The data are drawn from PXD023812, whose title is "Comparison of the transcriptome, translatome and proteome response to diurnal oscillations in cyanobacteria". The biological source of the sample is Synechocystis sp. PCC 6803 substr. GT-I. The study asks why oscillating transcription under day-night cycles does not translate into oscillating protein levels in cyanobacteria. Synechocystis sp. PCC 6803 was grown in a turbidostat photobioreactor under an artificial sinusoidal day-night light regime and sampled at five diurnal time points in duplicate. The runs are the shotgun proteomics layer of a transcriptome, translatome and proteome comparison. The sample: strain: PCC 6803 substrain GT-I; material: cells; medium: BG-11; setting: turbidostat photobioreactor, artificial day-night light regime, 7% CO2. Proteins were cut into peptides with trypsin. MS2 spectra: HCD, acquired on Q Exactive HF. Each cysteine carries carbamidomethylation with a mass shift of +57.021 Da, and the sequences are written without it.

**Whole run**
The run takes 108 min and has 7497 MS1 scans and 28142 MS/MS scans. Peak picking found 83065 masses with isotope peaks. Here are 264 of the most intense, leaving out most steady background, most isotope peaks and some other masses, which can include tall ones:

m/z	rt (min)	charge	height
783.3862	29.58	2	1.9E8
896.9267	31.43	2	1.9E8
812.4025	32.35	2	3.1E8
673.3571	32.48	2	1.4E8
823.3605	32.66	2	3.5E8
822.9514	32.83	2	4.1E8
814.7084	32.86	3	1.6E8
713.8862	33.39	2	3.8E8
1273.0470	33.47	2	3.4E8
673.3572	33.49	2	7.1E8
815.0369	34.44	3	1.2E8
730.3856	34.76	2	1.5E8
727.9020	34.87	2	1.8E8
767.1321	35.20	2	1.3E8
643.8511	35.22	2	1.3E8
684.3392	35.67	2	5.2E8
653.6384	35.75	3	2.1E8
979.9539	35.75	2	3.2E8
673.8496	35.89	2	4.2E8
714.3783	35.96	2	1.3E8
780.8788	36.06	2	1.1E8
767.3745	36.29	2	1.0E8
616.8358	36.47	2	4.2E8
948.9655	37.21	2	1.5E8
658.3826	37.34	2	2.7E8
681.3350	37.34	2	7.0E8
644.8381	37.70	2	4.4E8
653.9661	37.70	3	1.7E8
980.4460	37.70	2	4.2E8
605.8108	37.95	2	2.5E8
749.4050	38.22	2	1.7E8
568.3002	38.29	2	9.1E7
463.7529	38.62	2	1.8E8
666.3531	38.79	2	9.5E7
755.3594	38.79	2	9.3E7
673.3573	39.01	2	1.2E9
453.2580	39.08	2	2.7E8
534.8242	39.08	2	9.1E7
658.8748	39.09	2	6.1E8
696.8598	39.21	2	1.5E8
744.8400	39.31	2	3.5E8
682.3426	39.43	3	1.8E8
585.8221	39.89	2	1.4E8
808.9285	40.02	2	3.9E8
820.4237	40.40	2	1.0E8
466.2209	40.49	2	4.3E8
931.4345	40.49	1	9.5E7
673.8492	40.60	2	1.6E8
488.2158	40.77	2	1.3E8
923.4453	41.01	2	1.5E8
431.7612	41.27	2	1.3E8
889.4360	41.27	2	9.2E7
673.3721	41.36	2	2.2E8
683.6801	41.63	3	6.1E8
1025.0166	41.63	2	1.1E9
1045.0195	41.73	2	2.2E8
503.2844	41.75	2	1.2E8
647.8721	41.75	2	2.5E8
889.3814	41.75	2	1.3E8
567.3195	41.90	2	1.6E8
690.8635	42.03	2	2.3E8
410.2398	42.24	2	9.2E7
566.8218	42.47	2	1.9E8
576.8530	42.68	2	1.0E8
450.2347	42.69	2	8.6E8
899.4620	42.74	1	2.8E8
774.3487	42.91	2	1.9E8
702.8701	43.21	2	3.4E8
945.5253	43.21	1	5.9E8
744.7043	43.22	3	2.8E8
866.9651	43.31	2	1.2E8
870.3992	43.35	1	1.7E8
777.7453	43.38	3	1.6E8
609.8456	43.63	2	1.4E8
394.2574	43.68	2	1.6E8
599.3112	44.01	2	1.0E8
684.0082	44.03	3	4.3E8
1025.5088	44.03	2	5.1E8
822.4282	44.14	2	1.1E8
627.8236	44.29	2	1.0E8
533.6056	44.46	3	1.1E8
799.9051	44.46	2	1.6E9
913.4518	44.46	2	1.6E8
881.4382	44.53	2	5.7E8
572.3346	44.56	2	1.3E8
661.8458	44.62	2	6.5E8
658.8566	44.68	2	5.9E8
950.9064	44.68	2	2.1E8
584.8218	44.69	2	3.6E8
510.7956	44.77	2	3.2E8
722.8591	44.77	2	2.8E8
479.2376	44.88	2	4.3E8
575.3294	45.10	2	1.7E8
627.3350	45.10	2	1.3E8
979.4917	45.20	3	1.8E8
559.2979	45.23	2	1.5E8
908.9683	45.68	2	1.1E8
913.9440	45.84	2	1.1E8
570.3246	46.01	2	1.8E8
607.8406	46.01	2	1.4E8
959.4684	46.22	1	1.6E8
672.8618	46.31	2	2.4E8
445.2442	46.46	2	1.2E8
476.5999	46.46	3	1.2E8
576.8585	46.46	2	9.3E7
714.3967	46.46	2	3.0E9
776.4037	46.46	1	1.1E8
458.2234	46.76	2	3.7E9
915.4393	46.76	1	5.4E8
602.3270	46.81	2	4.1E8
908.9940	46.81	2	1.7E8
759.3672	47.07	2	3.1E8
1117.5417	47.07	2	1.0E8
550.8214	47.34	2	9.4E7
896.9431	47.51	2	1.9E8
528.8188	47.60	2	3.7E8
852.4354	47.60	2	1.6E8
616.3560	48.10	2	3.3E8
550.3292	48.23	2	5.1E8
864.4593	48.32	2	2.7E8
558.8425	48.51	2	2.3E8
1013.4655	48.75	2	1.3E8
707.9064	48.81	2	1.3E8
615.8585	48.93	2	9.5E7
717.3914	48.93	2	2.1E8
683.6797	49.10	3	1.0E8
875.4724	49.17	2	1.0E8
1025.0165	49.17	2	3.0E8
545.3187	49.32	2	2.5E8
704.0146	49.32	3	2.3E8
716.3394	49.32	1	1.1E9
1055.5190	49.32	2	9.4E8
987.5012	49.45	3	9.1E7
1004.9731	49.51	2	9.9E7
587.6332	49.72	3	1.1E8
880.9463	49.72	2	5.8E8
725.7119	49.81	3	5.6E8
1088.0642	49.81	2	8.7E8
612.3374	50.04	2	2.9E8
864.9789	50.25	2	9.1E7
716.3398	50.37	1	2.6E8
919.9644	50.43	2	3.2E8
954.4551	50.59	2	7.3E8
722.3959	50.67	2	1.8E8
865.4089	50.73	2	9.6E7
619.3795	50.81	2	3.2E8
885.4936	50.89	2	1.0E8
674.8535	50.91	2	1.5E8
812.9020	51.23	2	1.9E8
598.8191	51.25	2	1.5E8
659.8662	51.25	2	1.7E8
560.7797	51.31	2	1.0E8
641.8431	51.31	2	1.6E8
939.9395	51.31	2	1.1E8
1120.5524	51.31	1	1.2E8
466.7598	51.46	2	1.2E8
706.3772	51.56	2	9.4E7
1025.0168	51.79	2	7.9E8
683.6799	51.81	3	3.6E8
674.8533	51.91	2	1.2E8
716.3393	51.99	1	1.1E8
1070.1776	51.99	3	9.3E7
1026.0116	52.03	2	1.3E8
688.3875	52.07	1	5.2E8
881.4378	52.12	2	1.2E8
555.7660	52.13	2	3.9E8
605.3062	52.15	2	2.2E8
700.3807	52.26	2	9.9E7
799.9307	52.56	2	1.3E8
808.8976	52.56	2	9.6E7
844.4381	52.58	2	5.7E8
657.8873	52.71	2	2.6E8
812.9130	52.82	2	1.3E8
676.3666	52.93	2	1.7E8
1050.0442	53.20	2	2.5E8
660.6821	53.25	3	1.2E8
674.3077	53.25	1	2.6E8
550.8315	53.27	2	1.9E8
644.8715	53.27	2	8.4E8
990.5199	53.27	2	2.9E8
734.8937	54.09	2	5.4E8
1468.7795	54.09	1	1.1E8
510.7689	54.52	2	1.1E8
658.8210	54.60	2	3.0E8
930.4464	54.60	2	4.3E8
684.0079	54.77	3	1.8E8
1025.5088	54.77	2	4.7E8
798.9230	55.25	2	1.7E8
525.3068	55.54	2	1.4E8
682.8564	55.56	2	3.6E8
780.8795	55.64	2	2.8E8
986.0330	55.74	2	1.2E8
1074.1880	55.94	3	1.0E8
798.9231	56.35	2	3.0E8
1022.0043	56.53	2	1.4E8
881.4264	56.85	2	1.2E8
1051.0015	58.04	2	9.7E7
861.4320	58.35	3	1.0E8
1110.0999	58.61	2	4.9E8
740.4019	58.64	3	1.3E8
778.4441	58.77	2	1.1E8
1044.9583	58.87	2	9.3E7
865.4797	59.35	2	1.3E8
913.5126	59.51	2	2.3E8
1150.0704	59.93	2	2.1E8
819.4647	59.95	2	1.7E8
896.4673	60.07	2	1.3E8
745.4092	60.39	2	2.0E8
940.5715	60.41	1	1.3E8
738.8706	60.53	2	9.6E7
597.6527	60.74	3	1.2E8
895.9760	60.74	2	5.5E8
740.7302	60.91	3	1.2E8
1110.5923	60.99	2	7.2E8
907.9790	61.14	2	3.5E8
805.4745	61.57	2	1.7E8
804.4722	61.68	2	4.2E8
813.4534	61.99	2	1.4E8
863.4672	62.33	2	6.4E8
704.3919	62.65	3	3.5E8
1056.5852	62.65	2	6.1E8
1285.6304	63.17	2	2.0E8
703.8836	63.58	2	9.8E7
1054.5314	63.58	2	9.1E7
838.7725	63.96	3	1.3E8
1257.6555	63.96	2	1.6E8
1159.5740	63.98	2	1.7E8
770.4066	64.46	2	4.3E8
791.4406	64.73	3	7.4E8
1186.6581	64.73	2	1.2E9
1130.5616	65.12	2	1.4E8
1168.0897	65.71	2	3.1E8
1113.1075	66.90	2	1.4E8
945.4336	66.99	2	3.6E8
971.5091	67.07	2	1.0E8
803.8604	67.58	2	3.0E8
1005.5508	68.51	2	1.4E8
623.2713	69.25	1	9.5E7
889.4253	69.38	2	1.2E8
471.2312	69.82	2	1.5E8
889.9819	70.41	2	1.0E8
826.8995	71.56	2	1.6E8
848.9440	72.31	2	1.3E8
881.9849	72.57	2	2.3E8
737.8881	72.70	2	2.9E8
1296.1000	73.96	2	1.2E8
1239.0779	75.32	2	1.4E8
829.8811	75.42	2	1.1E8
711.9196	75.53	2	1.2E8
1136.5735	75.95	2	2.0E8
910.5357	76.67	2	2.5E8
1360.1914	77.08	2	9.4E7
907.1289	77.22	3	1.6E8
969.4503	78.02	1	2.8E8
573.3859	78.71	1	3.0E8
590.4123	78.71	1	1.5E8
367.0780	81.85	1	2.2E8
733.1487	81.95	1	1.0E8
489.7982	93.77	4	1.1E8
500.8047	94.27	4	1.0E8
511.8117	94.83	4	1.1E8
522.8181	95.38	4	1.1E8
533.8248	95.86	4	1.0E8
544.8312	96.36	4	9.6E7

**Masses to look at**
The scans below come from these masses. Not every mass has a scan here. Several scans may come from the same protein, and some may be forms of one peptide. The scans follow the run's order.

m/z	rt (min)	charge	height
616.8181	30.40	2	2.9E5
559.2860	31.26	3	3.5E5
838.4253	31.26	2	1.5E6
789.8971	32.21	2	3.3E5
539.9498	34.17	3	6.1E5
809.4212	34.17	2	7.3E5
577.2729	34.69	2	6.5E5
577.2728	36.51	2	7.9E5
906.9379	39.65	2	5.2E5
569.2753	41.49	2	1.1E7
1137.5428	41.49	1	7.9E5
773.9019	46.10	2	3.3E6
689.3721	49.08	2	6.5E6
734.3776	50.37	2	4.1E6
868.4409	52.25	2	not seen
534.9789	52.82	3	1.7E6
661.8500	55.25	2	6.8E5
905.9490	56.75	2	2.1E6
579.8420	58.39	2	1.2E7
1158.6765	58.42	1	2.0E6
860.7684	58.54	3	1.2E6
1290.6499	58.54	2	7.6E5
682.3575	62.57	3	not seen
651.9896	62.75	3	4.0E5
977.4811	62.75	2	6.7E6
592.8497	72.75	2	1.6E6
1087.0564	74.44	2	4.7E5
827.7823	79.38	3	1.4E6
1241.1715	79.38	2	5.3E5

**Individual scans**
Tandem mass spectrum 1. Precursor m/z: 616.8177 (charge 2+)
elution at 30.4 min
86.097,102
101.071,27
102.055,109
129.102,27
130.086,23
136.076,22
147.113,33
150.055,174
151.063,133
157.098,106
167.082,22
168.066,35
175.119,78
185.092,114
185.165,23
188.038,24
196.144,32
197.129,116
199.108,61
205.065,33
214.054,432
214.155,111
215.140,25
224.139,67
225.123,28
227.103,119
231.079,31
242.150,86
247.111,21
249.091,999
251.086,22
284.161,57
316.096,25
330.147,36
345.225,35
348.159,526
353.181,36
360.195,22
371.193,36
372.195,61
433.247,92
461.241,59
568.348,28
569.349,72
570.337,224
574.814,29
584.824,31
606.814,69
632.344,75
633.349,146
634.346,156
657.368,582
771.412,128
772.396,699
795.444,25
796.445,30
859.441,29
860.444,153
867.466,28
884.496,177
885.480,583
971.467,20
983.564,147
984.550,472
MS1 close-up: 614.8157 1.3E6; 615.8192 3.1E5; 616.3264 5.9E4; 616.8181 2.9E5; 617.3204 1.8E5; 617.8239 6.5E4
Assignments: 86.10: imm. L/I, 101.07: imm. Q, 175.12: y1, 185.09: b2-CH4SO, 231.08: b2-H2O, 247.11: internal M(+15.99)V, 249.09: b2, 284.16: b3-CH4SO, 330.15: b3-H2O, 345.23: y3, 348.16: b3, 360.20: internal M(+15.99)VI, 433.25: a4, 461.24: b4, 570.34: y5, 584.82: prec-CH4SO++, 657.37: y6, 772.40: y7, 867.47: y8-H2O, 885.48: y8, 984.55: y9
Top candidate: TM(+15.99)VIN(+0.98)SPQGLR [99%]

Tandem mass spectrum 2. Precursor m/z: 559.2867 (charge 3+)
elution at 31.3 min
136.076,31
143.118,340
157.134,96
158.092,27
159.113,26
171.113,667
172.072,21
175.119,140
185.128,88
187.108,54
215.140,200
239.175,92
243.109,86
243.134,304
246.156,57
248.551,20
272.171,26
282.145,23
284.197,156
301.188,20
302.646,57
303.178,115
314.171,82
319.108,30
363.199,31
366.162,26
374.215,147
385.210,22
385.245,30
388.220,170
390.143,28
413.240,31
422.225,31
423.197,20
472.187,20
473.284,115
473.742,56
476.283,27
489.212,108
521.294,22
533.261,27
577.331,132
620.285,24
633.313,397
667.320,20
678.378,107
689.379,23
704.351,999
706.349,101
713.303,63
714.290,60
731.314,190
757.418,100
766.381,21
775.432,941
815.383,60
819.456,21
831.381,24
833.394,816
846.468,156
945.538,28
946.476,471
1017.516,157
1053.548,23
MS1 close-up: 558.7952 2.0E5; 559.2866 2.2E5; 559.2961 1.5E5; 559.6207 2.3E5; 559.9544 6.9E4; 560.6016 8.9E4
Assignments: 158.09: y1-NH3, 172.07: b2, 175.12: y1, 243.11: internal GGQ, 319.11: b3, 363.20: y3, 388.22: y7++, 390.14: b4, 472.19: b5-NH3, 476.28: y4, 489.21: b5, 577.33: y5, 667.32: b8-CH4SO, 678.38: y6, 713.30: b8-H2O, 714.29: b8-NH3, 731.31: b8, 757.42: y7-H2O, 766.38: b9-CH4SO, 775.43: y7, 846.47: y8, 945.54: y9
Top candidate: GNM(+15.99)AVGGQVAPTTITSR [99%]
Likely also present: VALEACVQAR/2 at m/z 558.79, with 171.11: b2, 246.16: y2, 284.20: b3, 374.22: y3, 413.24: b4, 473.28: y4, 633.31: y5, 704.35: y6, 833.39: y7, 946.48: y8, 1017.52: y9

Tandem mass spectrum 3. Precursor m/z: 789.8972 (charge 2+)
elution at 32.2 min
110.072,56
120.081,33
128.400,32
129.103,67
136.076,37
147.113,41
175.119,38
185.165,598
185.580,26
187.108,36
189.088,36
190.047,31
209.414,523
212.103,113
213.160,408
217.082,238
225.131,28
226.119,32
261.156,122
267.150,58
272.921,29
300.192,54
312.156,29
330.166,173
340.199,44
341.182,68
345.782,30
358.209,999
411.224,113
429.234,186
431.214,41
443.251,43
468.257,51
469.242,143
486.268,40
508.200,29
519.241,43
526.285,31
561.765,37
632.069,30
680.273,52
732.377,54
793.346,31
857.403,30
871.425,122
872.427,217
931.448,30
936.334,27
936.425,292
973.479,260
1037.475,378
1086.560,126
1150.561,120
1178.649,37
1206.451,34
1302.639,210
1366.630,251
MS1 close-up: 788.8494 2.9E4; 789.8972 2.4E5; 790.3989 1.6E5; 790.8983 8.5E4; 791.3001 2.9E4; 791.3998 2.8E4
Assignments: 129.10: y1-H2O, 147.11: y1, 185.17: a2, 187.11: internal VS, 189.09: internal SE-CO, 212.10: internal PN, 213.16: b2, 217.08: internal SE, 226.12: internal QP, 261.16: y2, 300.19: b3, 312.16: internal SEL-H2O, 330.17: internal SEL, 340.20: y3-H2O, 341.18: y3-NH3, 358.21: y3, 411.22: b4-H2O, 429.23: b4, 431.21: internal SELT, 468.26: y4-H2O, 469.24: y4-NH3, 486.27: y4, 519.24: y9++, 732.38: y6, 872.43: y8-CH4SO, 936.43: y8, 973.48: y9-CH4SO, 1037.48: y9, 1086.56: y10-CH4SO, 1150.56: y10, 1302.64: y12-CH4SO, 1366.63: y12
Top candidate: LVSELTGM(+15.99)M(+15.99)VQPNK [99%]

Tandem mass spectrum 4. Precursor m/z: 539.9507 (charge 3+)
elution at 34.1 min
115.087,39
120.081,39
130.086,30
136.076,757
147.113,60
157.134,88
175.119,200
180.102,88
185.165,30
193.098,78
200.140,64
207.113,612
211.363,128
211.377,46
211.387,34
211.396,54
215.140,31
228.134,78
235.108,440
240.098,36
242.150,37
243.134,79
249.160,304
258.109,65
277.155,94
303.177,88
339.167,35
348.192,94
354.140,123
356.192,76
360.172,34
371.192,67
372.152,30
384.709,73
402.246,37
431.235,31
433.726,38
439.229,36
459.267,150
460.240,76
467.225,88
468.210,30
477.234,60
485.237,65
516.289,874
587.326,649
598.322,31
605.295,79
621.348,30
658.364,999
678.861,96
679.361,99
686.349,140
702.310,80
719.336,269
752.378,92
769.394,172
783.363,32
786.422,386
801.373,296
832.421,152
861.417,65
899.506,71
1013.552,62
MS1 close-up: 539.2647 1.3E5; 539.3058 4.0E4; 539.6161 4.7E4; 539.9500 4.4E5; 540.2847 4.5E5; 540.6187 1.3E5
Assignments: 136.08: imm. Y, 175.12: y1, 200.14: internal NL-CO, 207.11: a2, 215.14: internal IE-CO, 228.13: internal NL, 235.11: b2, 240.10: internal EQ-H2O, 242.15: internal LQ, 243.13: internal IE, 249.16: internal YI-CO, 258.11: internal EQ, 277.16: internal YI, 303.18: y2, 348.19: b3, 354.14: internal EQN-H2O, 356.19: internal QNL, 371.19: internal IEQ, 372.15: internal EQN, 402.25: y3, 459.27: y4, 477.23: b4, 485.24: internal IEQN, 516.29: y5, 587.33: y6, 605.30: b5, 658.36: y7, 702.31: b6-NH3, 719.34: b6, 769.39: y8-NH3, 786.42: y8, 832.42: b7, 899.51: y9, 1013.55: y10
Top candidate: AYIEQNLQAAGGVQR [99%]

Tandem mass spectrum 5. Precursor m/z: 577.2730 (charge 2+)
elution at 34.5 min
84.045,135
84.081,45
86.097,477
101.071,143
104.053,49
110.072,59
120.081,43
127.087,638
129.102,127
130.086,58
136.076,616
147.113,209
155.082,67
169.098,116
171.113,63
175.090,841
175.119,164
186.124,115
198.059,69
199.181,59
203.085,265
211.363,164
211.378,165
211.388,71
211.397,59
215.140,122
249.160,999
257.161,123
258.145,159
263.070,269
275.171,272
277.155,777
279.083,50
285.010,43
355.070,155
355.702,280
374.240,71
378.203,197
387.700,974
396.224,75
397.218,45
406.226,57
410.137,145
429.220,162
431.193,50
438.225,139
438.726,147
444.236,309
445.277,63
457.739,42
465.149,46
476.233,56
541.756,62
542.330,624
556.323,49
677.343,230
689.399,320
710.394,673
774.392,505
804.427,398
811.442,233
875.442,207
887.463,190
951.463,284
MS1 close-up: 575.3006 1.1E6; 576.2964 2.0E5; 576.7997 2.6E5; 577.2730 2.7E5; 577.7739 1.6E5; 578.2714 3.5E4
Assignments: 84.05: imm. Q-NH3, 84.08: imm. K-NH3, 101.07: imm. Q, 104.05: imm. M, 120.08: imm. F, 129.10: y1-H2O, 130.09: y1-NH3, 147.11: y1, 175.09: a2, 203.09: b2, 257.16: y2-H2O, 258.15: y2-NH3, 275.17: y2, 374.24: y3, 396.22: internal PAVQ, 410.14: internal M(+15.99)DF, 431.19: internal DFPA, 444.24: y8-CH4SO++, 445.28: y4, 465.15: b4, 476.23: y8++, 541.76: y9++, 542.33: y5, 689.40: y6, 804.43: y7, 887.46: y8-CH4SO, 951.46: y8
Top candidate: AMM(+15.99)DFPAVQK [99%]
Likely also present: YLTPGGLQM(+15.99)R/2 at m/z 576.30, with 175.12: y1, 277.16: b2, 378.20: b3, 677.34: y6, 774.39: y7, 875.44: y8

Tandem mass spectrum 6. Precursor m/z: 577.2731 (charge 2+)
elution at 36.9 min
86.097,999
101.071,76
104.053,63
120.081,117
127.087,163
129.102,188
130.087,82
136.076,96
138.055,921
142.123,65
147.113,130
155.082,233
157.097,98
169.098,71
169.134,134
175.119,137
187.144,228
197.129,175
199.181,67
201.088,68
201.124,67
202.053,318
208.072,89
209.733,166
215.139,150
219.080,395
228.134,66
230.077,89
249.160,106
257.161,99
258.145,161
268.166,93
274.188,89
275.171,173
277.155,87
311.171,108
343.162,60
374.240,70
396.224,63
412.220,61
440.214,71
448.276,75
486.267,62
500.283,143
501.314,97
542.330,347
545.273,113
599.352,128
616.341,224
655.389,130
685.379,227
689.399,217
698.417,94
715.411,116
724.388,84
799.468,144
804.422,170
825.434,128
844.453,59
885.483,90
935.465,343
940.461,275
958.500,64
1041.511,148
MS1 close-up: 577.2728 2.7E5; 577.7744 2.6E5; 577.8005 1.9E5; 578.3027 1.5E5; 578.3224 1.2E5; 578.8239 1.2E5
The same precursor as scan 5, but 2 min later. A modification may sit on another residue here, which would move the fragments between the two sites. Recurring here: that scan's y1, y2, y3, y5, y6 and y7.
Assignments: 101.07: imm. Q, 104.05: imm. M, 120.08: imm. F, 129.10: y1-H2O, 130.09: y1-NH3, 147.11: y1, 155.08: b2-CH4SO, 219.08: b2, 257.16: y2-H2O, 258.15: y2-NH3, 268.17: internal PAV, 275.17: y2, 374.24: y3, 396.22: internal PAVQ, 542.33: y5, 545.27: prec-CH4SO++, 689.40: y6, 804.42: y7, 935.47: y8
Top candidate: AM(+15.99)MDFPAVQK [99%]
Likely also present: LTDTFETSLK/2 at m/z 577.80, with 215.14: b2, 448.28: y4, 724.39: y6, 825.43: y7, 940.46: y8, 1041.51: y9

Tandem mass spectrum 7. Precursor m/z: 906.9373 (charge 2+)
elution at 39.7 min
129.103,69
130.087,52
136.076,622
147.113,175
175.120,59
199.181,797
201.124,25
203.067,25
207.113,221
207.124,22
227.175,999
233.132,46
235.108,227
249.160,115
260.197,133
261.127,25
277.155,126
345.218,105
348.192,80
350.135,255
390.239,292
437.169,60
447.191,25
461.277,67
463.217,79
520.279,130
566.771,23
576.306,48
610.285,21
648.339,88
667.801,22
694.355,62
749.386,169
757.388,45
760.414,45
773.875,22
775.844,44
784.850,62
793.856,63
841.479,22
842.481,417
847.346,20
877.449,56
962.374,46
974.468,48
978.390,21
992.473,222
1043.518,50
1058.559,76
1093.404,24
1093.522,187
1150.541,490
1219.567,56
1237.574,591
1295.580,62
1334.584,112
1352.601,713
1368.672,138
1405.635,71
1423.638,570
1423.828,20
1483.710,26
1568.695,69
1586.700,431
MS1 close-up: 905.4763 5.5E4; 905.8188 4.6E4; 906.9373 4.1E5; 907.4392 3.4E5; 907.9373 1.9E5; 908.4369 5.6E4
Assignments: 129.10: y1-H2O, 130.09: y1-NH3, 136.08: imm. Y, 147.11: y1, 199.18: a2, 203.07: internal DS, 207.11: internal YA-CO, 227.18: b2, 235.11: internal YA, 249.16: internal LY-CO, 260.20: y2, 277.16: internal LY, 348.19: internal LYA, 350.14: internal YAD, 390.24: b3, 437.17: internal YADS, 461.28: b4, 463.22: internal LYAD, 520.28: y4, 566.77: y10-H2O++, 576.31: b5, 610.29: y11-H2O++, 648.34: y5, 667.80: y12-H2O++, 749.39: y6, 784.85: y14-H2O++, 793.86: y14++, 877.45: y7, 974.47: y8-H2O, 992.47: y8, 1093.52: y9, 1150.54: y10, 1219.57: y11-H2O, 1237.57: y11, 1334.58: y12-H2O, 1352.60: y12, 1423.64: y13, 1568.70: y14-H2O, 1586.70: y14
Top candidate: ILYADSGTS(+27.99)QTQEMLK [90%]

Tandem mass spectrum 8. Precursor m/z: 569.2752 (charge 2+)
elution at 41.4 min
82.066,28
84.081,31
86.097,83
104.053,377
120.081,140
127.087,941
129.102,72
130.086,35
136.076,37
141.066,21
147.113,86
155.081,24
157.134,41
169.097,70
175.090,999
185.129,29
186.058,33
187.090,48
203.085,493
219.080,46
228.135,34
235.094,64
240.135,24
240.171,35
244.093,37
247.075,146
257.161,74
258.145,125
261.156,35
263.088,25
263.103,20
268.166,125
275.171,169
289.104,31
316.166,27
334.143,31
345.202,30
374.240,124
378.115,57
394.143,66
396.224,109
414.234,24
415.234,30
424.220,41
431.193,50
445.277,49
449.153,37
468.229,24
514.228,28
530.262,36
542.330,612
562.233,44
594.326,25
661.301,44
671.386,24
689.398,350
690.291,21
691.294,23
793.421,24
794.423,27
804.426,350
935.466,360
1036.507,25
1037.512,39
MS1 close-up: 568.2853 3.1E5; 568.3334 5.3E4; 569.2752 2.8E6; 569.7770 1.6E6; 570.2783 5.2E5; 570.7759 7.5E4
Against scan 5, this peptide measures about 16.00 Da lighter. The peaks in common include that scan's b2, y1, y2, y3, y4, y5, y6 and y7. Shifted by that mass: scan 5's b4 to 449.15, y8 to 935.47.
Assignments: 84.08: imm. K-NH3, 104.05: imm. M, 120.08: imm. F, 129.10: y1-H2O, 130.09: y1-NH3, 147.11: y1, 169.10: internal PA, 175.09: a2, 203.09: b2, 219.08: internal MD-CO, 228.14: internal VQ, 235.09: internal MM-CO, 247.08: internal MD, 257.16: y2-H2O, 258.15: y2-NH3, 263.09: internal MM, 263.10: internal DF, 268.17: internal PAV, 275.17: y2, 316.17: internal FPA, 345.20: y6++, 374.24: y3, 378.12: internal MMD, 394.14: internal MDF, 396.22: internal PAVQ, 415.23: internal FPAV, 431.19: internal DFPA, 445.28: y4, 449.15: b4, 542.33: y5, 689.40: y6, 804.43: y7, 935.47: y8
Top candidate: AMMDFPAVQK [99%]

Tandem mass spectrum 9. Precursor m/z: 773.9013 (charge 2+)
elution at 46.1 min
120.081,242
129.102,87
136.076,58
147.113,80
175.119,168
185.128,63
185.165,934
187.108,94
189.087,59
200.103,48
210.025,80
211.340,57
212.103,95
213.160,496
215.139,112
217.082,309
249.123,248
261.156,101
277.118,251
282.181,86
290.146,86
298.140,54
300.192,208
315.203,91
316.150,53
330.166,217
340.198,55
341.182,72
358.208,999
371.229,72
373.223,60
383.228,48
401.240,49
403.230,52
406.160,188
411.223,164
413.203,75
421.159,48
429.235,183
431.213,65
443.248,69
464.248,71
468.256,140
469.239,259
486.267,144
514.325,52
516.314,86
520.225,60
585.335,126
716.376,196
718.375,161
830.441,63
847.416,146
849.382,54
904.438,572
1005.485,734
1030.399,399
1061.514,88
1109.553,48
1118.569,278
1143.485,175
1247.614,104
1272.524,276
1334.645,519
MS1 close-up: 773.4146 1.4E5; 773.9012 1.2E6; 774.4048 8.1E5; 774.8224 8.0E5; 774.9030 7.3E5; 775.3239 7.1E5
Relative to scan 3, this peptide measures about 31.99 Da lighter. The peaks in common include scan 3's b2, b3, b4, y1, y2, y3 and y4. Shifted by that mass: that scan's y8 to 904.44, y9 to 1005.49, y10 to 1118.57, y12 to 1334.65.
Assignments: 129.10: y1-H2O, 147.11: y1, 185.17: a2, 187.11: internal VS, 189.09: internal SE-CO, 212.10: internal PN, 213.16: b2, 215.14: internal LT, 217.08: internal SE, 261.16: y2, 282.18: b3-H2O, 298.14: internal VSE-H2O, 300.19: b3, 316.15: internal VSE, 330.17: internal SEL, 340.20: y3-H2O, 341.18: y3-NH3, 358.21: y3, 401.24: a4, 411.22: b4-H2O, 421.16: internal TGMM, 429.24: b4, 431.21: internal SELT, 468.26: y4-H2O, 469.24: y4-NH3, 486.27: y4, 585.34: y5, 716.38: y6, 847.42: y7, 904.44: y8, 1005.49: y9, 1118.57: y10, 1247.61: y11, 1334.65: y12
Top candidate: LVSELTGMMVQPNK [99%]

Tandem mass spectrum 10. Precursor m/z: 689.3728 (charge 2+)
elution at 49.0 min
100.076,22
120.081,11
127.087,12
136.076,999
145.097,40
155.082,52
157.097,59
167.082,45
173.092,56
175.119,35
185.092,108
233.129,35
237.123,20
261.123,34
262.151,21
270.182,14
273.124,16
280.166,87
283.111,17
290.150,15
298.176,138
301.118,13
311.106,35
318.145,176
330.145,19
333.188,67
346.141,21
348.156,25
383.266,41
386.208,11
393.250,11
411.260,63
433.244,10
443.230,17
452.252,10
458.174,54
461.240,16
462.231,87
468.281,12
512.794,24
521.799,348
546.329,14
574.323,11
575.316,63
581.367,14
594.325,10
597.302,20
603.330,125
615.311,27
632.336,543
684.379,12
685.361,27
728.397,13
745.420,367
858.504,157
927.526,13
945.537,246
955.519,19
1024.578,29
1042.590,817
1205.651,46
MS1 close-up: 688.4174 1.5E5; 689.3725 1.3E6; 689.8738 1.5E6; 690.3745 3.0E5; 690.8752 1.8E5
Assignments: 136.08: imm. Y, 145.10: a2, 155.08: b2-H2O, 157.10: internal PS-CO, 167.08: internal PS-H2O, 173.09: b2, 175.12: y1, 185.09: internal PS, 233.13: internal YP-CO, 261.12: internal YP, 262.15: y2, 280.17: internal PSL-H2O, 298.18: internal PSL, 318.15: b3-H2O, 330.15: internal YPS-H2O, 333.19: y3, 348.16: internal YPS, 411.26: internal PSLL, 461.24: internal YPSL, 462.23: y4, 468.28: internal PSLLG, 512.79: y10-H2O++, 521.80: y10++, 575.32: y5, 581.37: internal PSLLGL, 594.33: y11-H2O++, 603.33: y11++, 615.31: b6-H2O, 632.34: y6, 728.40: b7-H2O, 745.42: y7, 858.50: y8, 927.53: y9-H2O, 945.54: y9, 1024.58: y10-H2O, 1042.59: y10, 1205.65: y11
Top candidate: ATYPSLLGLEASR [99%]

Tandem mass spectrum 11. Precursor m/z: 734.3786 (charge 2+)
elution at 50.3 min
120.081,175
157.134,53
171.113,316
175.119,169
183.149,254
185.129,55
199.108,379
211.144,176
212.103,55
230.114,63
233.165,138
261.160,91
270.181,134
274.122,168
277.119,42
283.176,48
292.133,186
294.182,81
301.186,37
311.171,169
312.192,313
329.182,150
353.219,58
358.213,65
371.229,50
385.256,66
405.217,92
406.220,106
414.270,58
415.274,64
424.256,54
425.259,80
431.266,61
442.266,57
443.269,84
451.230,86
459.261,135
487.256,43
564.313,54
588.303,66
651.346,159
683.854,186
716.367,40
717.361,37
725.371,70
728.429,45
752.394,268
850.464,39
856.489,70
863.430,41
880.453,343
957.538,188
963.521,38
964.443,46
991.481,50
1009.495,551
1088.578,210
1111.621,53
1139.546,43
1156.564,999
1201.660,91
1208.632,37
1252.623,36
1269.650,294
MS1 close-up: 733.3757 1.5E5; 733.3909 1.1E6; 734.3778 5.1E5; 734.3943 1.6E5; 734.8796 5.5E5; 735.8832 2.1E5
Assignments: 120.08: imm. F, 171.11: a2, 175.12: y1, 183.15: internal PI-CO, 199.11: b2, 211.14: internal PI, 212.10: internal QT-H2O, 230.11: internal QT, 233.17: internal IF-CO, 261.16: internal IF, 277.12: internal FE, 294.18: b3-H2O, 312.19: b3, 358.21: internal PIF, 431.27: a4, 451.23: y3, 459.26: b4, 487.26: internal PIFE, 564.31: y4, 588.30: b5, 651.35: y5, 683.85: y11++, 716.37: b6, 725.37: prec-H2O++, 752.39: y6, 863.43: y7-NH3, 880.45: y7, 991.48: y8-H2O, 1009.50: y8, 1139.55: y9-NH3, 1156.56: y9, 1252.62: y10-NH3, 1269.65: y10
Top candidate: TPIFEQTSLFER [99%]

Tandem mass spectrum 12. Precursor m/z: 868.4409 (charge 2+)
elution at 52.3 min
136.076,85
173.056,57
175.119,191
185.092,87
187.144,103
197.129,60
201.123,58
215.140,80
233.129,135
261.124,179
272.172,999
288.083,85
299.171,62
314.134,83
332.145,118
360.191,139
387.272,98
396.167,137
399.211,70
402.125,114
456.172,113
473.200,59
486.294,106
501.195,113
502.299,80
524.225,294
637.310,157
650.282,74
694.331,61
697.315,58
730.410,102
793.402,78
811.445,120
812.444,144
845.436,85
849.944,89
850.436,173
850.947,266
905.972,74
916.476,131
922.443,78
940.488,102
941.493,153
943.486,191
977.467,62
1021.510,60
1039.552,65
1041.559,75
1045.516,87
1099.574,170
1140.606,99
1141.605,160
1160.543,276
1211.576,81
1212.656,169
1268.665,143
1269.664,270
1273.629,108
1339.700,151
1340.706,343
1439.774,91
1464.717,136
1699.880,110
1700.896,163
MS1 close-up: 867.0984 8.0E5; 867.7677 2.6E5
Assignments: 175.12: y1, 272.17: y2, 299.17: internal QLG, 396.17: b3, 399.21: y8-NH3++, 524.23: b4, 637.31: b5, 694.33: b6, 793.40: b7, 922.44: b8, 943.49: y9, 1021.51: b9, 1099.57: y11, 1212.66: y12, 1340.71: y13, 1464.72: b14
Top candidate: (-17.03)-QFHQLGVEVLGSADPR [99%]

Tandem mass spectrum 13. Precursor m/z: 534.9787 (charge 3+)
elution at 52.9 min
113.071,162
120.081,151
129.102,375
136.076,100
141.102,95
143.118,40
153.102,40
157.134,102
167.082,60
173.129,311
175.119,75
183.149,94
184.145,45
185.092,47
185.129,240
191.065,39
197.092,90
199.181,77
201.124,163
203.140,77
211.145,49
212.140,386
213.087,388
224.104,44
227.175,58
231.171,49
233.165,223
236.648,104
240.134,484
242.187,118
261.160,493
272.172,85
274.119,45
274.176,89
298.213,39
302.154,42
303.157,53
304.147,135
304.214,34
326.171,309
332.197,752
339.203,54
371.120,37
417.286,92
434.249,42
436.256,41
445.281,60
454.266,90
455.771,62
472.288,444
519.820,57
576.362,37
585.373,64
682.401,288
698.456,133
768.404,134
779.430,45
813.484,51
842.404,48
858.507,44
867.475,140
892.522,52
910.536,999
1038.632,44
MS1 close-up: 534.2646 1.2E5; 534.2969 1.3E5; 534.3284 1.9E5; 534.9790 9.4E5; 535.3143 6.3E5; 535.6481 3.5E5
Assignments: 175.12: y1, 212.14: a2, 236.65: y4++, 240.13: b2, 326.17: internal PDL, 454.27: internal PDLK, 455.77: y8++, 472.29: y4, 519.82: y9++, 576.36: y10++, 585.37: y5, 682.40: y12++, 698.46: y6, 813.48: y7, 892.52: y8-H2O, 910.54: y8, 1038.63: y9
Top candidate: (+26.02)-VNPDLKPDLLPLSR [80%]

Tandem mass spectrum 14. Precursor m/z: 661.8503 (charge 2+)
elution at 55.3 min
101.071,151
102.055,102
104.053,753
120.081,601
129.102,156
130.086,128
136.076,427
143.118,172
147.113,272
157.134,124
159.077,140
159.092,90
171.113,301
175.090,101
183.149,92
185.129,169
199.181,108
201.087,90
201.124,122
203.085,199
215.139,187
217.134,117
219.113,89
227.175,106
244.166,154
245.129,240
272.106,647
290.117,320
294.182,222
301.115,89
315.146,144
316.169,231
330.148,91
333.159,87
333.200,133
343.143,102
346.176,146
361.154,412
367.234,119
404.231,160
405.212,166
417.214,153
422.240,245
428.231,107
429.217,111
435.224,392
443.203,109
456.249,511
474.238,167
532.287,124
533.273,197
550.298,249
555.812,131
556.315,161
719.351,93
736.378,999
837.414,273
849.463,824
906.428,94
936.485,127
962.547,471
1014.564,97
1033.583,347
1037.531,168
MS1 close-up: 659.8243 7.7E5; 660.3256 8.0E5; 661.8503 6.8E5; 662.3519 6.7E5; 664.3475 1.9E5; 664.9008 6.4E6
Assignments: 101.07: imm. Q, 104.05: imm. M, 120.08: imm. F, 129.10: y1-H2O, 130.09: y1-NH3, 147.11: y1, 157.13: internal AL-CO, 159.08: b2, 159.09: imm. W, 175.09: internal MA-CO, 185.13: internal AL, 199.18: internal LI-CO, 203.09: internal MA, 227.18: internal LI, 272.11: b3-H2O, 290.12: b3, 294.18: y2, 315.15: internal WQ, 316.17: internal MAL, 333.16: a4, 343.14: b4-H2O, 361.15: b4, 404.23: y3-H2O, 405.21: y3-NH3, 417.21: internal TMAL, 422.24: y3, 428.23: internal IWQ, 443.20: internal WQQ, 474.24: b5, 532.29: y4-H2O, 533.27: y4-NH3, 550.30: y4, 719.35: y5-NH3, 736.38: y5, 849.46: y6, 962.55: y7, 1033.58: y8
Top candidate: GTMALIWQQFK [99%]

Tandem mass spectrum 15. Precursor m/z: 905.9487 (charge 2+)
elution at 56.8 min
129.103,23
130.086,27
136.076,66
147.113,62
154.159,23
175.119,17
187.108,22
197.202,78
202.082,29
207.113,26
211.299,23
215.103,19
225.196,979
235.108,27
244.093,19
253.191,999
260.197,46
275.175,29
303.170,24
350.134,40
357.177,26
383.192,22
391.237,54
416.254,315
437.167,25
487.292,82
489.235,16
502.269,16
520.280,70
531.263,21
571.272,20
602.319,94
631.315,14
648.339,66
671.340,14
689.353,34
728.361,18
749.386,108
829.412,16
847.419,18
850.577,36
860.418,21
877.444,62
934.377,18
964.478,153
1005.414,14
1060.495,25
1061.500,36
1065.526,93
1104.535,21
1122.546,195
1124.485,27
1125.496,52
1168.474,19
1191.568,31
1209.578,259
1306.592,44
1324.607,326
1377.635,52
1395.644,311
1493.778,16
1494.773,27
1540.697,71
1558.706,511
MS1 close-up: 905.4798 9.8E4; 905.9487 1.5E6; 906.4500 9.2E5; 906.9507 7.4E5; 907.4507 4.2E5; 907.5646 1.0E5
Against scan 7, this peptide measures about 1.98 Da lighter. Shared peaks include that scan's y1, y2, y4, y5, y6 and y7.
Assignments: 129.10: y1-H2O, 130.09: y1-NH3, 136.08: imm. Y, 147.11: y1, 207.11: internal YA-CO, 225.20: a2, 235.11: internal YA, 253.19: b2, 260.20: y2, 350.13: internal YAD, 391.24: y3, 416.25: b3, 437.17: internal YADS, 487.29: b4, 502.27: y4-H2O, 520.28: y4, 602.32: b5, 631.32: y5-NH3, 648.34: y5, 671.34: b6-H2O, 689.35: b6, 728.36: b7-H2O, 749.39: y6, 829.41: b8-H2O, 847.42: b8, 860.42: y7-NH3, 877.44: y7, 964.48: y8, 1065.53: y9, 1104.54: y10-H2O, 1122.55: y10, 1191.57: y11-H2O, 1209.58: y11, 1306.59: y12-H2O, 1324.61: y12, 1377.64: y13-H2O, 1395.64: y13, 1540.70: y14-H2O, 1558.71: y14
Top candidate: (+26.02)-ILYADSGTSQTQEMLK [60%]

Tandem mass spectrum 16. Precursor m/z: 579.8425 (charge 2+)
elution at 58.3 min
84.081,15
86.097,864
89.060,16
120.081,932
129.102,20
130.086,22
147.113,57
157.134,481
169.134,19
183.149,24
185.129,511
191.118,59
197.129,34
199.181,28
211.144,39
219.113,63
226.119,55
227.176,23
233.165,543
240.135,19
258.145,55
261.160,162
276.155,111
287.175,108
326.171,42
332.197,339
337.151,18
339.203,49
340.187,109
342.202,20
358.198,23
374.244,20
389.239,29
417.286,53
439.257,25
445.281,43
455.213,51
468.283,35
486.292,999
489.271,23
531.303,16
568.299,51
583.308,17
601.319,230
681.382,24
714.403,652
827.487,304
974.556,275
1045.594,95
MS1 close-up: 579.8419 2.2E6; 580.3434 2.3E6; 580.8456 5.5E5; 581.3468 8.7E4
Assignments: 84.08: imm. K-NH3, 86.10: imm. L/I, 120.08: imm. F, 129.10: y1-H2O, 130.09: y1-NH3, 147.11: y1, 157.13: a2, 183.15: internal PL-CO, 185.13: b2, 191.12: internal AF-CO, 199.18: internal II-CO, 211.14: internal PL, 219.11: internal AF, 227.18: internal II, 233.17: internal FI-CO, 258.15: y2-H2O, 261.16: internal FI, 276.16: y2, 326.17: internal IDP, 332.20: b3, 340.19: internal PLE, 342.20: internal IID, 374.24: internal FII, 389.24: y3, 417.29: a4, 439.26: internal IIDP, 445.28: b4, 455.21: internal DPLE, 468.28: y4-H2O, 486.29: y4, 489.27: internal FIID, 583.31: y5-H2O, 601.32: y5, 714.40: y6, 827.49: y7, 974.56: y8, 1045.59: y9
Top candidate: LAFIIDPLEK [99%]

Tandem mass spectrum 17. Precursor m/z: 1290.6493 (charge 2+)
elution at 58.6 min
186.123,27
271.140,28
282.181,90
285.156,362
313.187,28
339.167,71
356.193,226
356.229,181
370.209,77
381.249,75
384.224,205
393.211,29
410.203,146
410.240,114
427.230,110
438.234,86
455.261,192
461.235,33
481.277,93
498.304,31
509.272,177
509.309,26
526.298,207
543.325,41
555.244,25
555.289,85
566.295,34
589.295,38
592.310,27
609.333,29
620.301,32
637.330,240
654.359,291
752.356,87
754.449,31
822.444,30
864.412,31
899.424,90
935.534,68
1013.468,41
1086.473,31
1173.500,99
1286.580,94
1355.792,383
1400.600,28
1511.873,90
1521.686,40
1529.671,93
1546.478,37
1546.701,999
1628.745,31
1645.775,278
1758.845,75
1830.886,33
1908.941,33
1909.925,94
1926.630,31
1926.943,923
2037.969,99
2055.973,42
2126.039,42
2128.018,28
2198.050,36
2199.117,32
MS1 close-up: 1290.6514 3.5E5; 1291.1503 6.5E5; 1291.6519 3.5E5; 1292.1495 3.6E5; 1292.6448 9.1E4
Assignments: 271.14: internal AAQ, 282.18: internal PAI, 285.16: b3, 356.19: internal ANVA, 356.23: a4, 370.21: internal VAAQ, 381.25: internal PAIV, 384.22: b4, 410.24: internal QPAI, 438.23: b5-NH3, 455.26: b5, 461.24: y4, 498.30: a6, 509.27: b6-NH3, 526.30: b6, 589.30: y5, 637.33: b7-NH3, 654.36: b7, 752.36: y6, 822.44: b9, 899.42: y7, 935.53: b10, 1013.47: y8, 1173.50: y9, 1286.58: y10, 1529.67: y12-NH3, 1546.70: y12, 1628.75: y13-NH3, 1645.78: y13, 1758.85: y14, 1908.94: y16-H2O, 1909.93: y16-NH3, 1926.94: y16, 2037.97: y17-NH3, 2126.04: y18
Top candidate: VANVAAQPAIVPYLCNFYQANEK [99%]

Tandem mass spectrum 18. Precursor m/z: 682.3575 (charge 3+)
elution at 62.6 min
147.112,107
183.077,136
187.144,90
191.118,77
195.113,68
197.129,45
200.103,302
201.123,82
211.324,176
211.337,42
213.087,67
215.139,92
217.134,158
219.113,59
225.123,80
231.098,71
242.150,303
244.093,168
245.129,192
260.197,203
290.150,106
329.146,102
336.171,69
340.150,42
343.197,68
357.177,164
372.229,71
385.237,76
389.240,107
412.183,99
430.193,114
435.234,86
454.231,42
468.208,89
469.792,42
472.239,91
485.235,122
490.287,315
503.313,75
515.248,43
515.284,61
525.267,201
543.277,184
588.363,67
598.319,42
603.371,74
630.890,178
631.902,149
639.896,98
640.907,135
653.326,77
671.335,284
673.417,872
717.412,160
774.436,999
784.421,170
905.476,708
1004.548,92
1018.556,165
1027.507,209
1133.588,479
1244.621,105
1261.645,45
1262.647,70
Assignments: 147.11: y1, 183.08: b2-NH3, 187.14: internal TL-CO, 197.13: internal TL-H2O, 200.10: b2, 213.09: internal ET-H2O, 215.14: internal TL, 231.10: internal ET, 242.15: internal LQ, 244.09: internal QD, 260.20: y2, 329.15: b3, 343.20: internal TLQ, 357.18: internal LQD, 389.24: y3, 412.18: b4-H2O, 430.19: b4, 472.24: internal QETL, 485.24: internal QLQD, 490.29: y4, 515.28: a5, 525.27: b5-H2O, 543.28: b5, 603.37: y5, 653.33: b6-H2O, 671.34: b6, 717.41: y6, 774.44: y7, 784.42: b7, 905.48: y8, 1018.56: y9, 1027.51: b9, 1133.59: y10, 1244.62: y11-NH3, 1261.65: y11, 1262.65: y11 isotope
Top candidate: AQETLQLQDLMGNITELK [99%]

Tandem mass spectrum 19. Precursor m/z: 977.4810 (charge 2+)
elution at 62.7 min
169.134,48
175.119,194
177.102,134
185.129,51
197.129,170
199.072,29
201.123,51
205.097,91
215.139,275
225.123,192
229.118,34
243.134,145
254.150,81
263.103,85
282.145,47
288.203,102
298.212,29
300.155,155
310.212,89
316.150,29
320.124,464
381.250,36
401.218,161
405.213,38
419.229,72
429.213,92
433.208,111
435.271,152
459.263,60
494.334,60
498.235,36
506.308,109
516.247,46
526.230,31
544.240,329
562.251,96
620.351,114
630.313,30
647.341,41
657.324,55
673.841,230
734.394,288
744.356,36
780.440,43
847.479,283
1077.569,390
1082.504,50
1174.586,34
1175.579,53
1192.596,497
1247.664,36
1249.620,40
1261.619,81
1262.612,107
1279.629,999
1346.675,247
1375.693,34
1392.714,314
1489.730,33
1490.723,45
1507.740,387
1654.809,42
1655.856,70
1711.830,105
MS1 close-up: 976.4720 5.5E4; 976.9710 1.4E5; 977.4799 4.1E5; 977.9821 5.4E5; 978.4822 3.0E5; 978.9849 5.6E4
Assignments: 175.12: y1, 177.10: internal GF-CO, 201.12: internal LS, 205.10: internal GF, 215.14: a2, 225.12: b2-H2O, 229.12: internal DL, 243.13: b2, 263.10: internal FD, 282.15: b3-H2O, 288.20: y2, 300.16: b3, 316.15: internal DLS, 320.12: internal GFD, 429.21: b4-H2O, 433.21: internal LGFD, 435.27: y3, 506.31: y4, 544.24: b5-H2O, 562.25: b5, 620.35: y5, 657.32: b6-H2O, 734.39: y6, 744.36: b7-H2O, 847.48: y7, 1077.57: y9, 1174.59: y10-H2O, 1175.58: y10-NH3, 1192.60: y10, 1261.62: y11-H2O, 1262.61: y11-NH3, 1279.63: y11, 1375.69: y12-NH3, 1392.71: y12, 1489.73: y13-H2O, 1490.72: y13-NH3, 1507.74: y13, 1654.81: y14, 1711.83: y15
Top candidate: ELGFDLSDTELNNAFIR [99%]
Likely also present: AIIPVLPPQEDFPYVVR/2 at m/z 977.05, with 185.13: b2, 298.21: b3, 494.33: b5, 780.44: y6, 1249.62: y10, 1346.68: y11

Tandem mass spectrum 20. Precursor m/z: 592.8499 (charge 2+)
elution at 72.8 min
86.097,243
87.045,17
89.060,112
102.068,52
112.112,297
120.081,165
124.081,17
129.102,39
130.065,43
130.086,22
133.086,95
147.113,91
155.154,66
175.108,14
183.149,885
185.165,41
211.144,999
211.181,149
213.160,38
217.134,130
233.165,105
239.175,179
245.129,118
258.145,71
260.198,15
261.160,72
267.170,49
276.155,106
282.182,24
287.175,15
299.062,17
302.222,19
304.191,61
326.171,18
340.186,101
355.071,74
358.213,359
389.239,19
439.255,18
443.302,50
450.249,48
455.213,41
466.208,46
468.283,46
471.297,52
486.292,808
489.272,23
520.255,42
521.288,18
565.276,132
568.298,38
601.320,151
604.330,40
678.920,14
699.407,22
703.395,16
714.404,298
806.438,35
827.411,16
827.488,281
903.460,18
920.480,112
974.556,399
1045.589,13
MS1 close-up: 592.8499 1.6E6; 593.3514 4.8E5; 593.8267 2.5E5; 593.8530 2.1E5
Against scan 16, the neutral mass is about 26.01 Da heavier. Recurring here: that scan's y2, y3, y4, y5, y6, y7, y8 and y9. Moved by the same mass: that scan's b2 to 211.14, b3 to 358.21, b4 to 471.30.
Assignments: 86.10: imm. L/I, 112.11: a1, 120.08: imm. F, 129.10: y1-H2O, 130.09: y1-NH3, 147.11: y1, 183.15: a2, 211.14: b2, 233.17: internal FI-CO, 258.15: y2-H2O, 261.16: internal FI, 276.16: y2, 326.17: internal IDP, 340.19: internal PLE, 358.21: b3, 389.24: y3, 439.26: internal IIDP, 443.30: a4, 455.21: internal DPLE, 468.28: y4-H2O, 471.30: b4, 486.29: y4, 489.27: internal FIID, 601.32: y5, 699.41: b6, 714.40: y6, 827.49: y7, 974.56: y8, 1045.59: y9
Top candidate: (+26.02)-LAFIIDPLEK [90%]

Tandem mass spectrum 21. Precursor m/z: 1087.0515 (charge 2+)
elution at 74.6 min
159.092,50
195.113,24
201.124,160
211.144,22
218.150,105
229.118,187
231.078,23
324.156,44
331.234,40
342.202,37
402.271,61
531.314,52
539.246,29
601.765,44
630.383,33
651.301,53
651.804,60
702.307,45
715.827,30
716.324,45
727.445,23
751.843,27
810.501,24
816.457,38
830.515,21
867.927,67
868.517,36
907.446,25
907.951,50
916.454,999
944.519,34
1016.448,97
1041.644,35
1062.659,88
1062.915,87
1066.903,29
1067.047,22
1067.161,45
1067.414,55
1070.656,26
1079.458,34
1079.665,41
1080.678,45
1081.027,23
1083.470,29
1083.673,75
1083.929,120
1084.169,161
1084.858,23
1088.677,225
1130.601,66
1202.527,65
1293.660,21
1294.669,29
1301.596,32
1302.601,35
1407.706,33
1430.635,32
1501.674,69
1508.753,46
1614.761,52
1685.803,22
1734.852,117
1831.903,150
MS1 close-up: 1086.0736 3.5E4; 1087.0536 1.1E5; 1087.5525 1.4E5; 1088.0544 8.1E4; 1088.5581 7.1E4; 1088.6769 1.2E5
Assignments: 159.09: imm. W, 195.11: internal PP, 201.12: a2, 211.14: internal LP, 218.15: y2, 229.12: b2, 324.16: internal PPE, 331.23: y3, 342.20: b3, 402.27: y4, 531.31: y5, 539.25: internal PPETN, 630.38: y6, 702.31: internal PPETNY, 816.46: y7, 867.93: y14++, 907.45: y15-H2O++, 907.95: y15-H2O++ isotope, 916.45: y15++, 944.52: y8, 1130.60: y9, 1293.66: y10, 1294.67: y10 isotope, 1407.71: y11, 1508.75: y12, 1734.85: y14, 1831.90: y15
Top candidate: DILPPETNYWQWVEAIAK [99%]

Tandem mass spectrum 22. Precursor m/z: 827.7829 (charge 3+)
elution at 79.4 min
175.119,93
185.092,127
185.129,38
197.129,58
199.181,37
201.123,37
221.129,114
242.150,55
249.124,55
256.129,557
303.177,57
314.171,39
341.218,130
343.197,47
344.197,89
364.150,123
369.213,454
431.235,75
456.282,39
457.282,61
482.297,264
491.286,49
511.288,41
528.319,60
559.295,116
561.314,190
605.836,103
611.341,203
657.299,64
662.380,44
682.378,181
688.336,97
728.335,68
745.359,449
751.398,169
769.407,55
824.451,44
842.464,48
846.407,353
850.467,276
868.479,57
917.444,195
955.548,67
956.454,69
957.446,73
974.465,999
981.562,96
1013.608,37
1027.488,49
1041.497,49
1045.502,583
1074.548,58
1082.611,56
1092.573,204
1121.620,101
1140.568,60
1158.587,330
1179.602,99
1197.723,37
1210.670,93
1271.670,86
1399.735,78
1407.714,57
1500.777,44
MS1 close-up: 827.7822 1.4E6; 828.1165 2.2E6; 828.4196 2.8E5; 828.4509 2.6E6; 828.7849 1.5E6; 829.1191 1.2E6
Assignments: 175.12: y1, 185.09: b2, 185.13: internal AL, 242.15: internal GAL, 256.13: b3, 303.18: y2, 314.17: internal LEA, 341.22: a4, 343.20: internal LTGA, 369.21: b4, 431.24: y3, 482.30: b5, 559.30: y4, 611.34: b6, 682.38: b7, 688.34: y5, 728.34: y6-NH3, 745.36: y6, 751.40: b8-H2O, 769.41: b8, 846.41: y7, 850.47: b9-H2O, 868.48: b9, 917.44: y8, 956.45: y9-H2O, 957.45: y9-NH3, 974.47: y9, 981.56: b10, 1027.49: y10-H2O, 1045.50: y10, 1082.61: b11, 1121.62: b12-H2O, 1140.57: y11-H2O, 1158.59: y11, 1210.67: b13, 1271.67: y12, 1399.74: y14, 1500.78: y15
Top candidate: (+26.02)-TGALLEASVLTGAILAGATGEQQQR [85%]

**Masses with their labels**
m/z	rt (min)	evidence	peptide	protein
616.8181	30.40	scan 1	TM(+15.99)VIN(+0.98)SPQGLR	gshB
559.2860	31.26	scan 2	GNM(+15.99)AVGGQVAPTTITSR	gshB
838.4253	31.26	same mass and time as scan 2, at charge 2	GNM(+15.99)AVGGQVAPTTITSR	gshB
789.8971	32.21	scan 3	LVSELTGM(+15.99)M(+15.99)VQPNK	leuA
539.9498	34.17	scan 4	AYIEQNLQAAGGVQR	hisS
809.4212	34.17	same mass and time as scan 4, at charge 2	AYIEQNLQAAGGVQR	hisS
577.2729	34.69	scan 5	AMM(+15.99)DFPAVQK	Slr0244 protein (P72700)
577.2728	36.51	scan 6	AM(+15.99)MDFPAVQK	Slr0244 protein (P72700)
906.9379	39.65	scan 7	ILYADSGTS(+27.99)QTQEMLK	Slr0244 protein (P72700)
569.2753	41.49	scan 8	AMMDFPAVQK	Slr0244 protein (P72700)
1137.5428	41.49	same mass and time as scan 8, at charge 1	AMMDFPAVQK	Slr0244 protein (P72700)
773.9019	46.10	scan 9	LVSELTGMMVQPNK	leuA
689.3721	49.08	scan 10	ATYPSLLGLEASR	crtE
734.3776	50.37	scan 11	TPIFEQTSLFER	hisS
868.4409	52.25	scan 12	(-17.03)-QFHQLGVEVLGSADPR	hisS
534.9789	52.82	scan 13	(+26.02)-VNPDLKPDLLPLSR (uncertain)	Slr0244 protein (P72700), if the peptide is right
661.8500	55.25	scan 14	GTMALIWQQFK	Sll0023 protein (Q55658)
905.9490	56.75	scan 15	(+26.02)-ILYADSGTSQTQEMLK (uncertain)	Slr0244 protein (P72700), if the peptide is right
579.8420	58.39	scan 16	LAFIIDPLEK	gshB
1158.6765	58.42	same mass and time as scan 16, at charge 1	LAFIIDPLEK	gshB
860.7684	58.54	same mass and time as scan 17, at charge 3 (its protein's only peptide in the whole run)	VANVAAQPAIVPYLCNFYQANEK	CRISPR type III-associated protein domain-containing protein (Q6ZEB1) (rests on one peptide)
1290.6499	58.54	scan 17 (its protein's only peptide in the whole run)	VANVAAQPAIVPYLCNFYQANEK	CRISPR type III-associated protein domain-containing protein (Q6ZEB1) (rests on one peptide)
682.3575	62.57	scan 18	AQETLQLQDLMGNITELK	hisS
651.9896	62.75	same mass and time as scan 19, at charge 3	ELGFDLSDTELNNAFIR	leuA
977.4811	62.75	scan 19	ELGFDLSDTELNNAFIR	leuA
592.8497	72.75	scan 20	(+26.02)-LAFIIDPLEK	gshB
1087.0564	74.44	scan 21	DILPPETNYWQWVEAIAK	hisS
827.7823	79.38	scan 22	(+26.02)-TGALLEASVLTGAILAGATGEQQQR	crtE
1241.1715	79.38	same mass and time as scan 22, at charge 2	(+26.02)-TGALLEASVLTGAILAGATGEQQQR	crtE

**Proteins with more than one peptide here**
- Scans 1, 2, 16 and 20: 3 peptides of Glutathione synthetase (gshB, P73493). These scans cover residues 3-12, 118-128 and 241-257 of its 320 residues.
- Scans 3, 9 and 19: 2 peptides of 2-isopropylmalate synthase (leuA, P48576). These scans cover residues 289-302 and 360-376 of its 533 residues.
- Scans 4, 11, 12, 18 and 21: 5 peptides of Histidine--tRNA ligase (hisS, Q55653). These scans cover residues 12-29, 42-53, 90-104, 124-139 and 401-418 of its 447 residues.
- Scans 5, 6, 7 and 8: 2 peptides of Slr0244 protein (slr0244, P72700). These scans cover residues 5-30 of its 284 residues. Scans 13 and 15 may belong here too.
- Scans 10 and 22: 2 peptides of dimethylallyltranstransferase (crtE, P72683). These scans cover residues 189-213 and 254-266 of its 302 residues.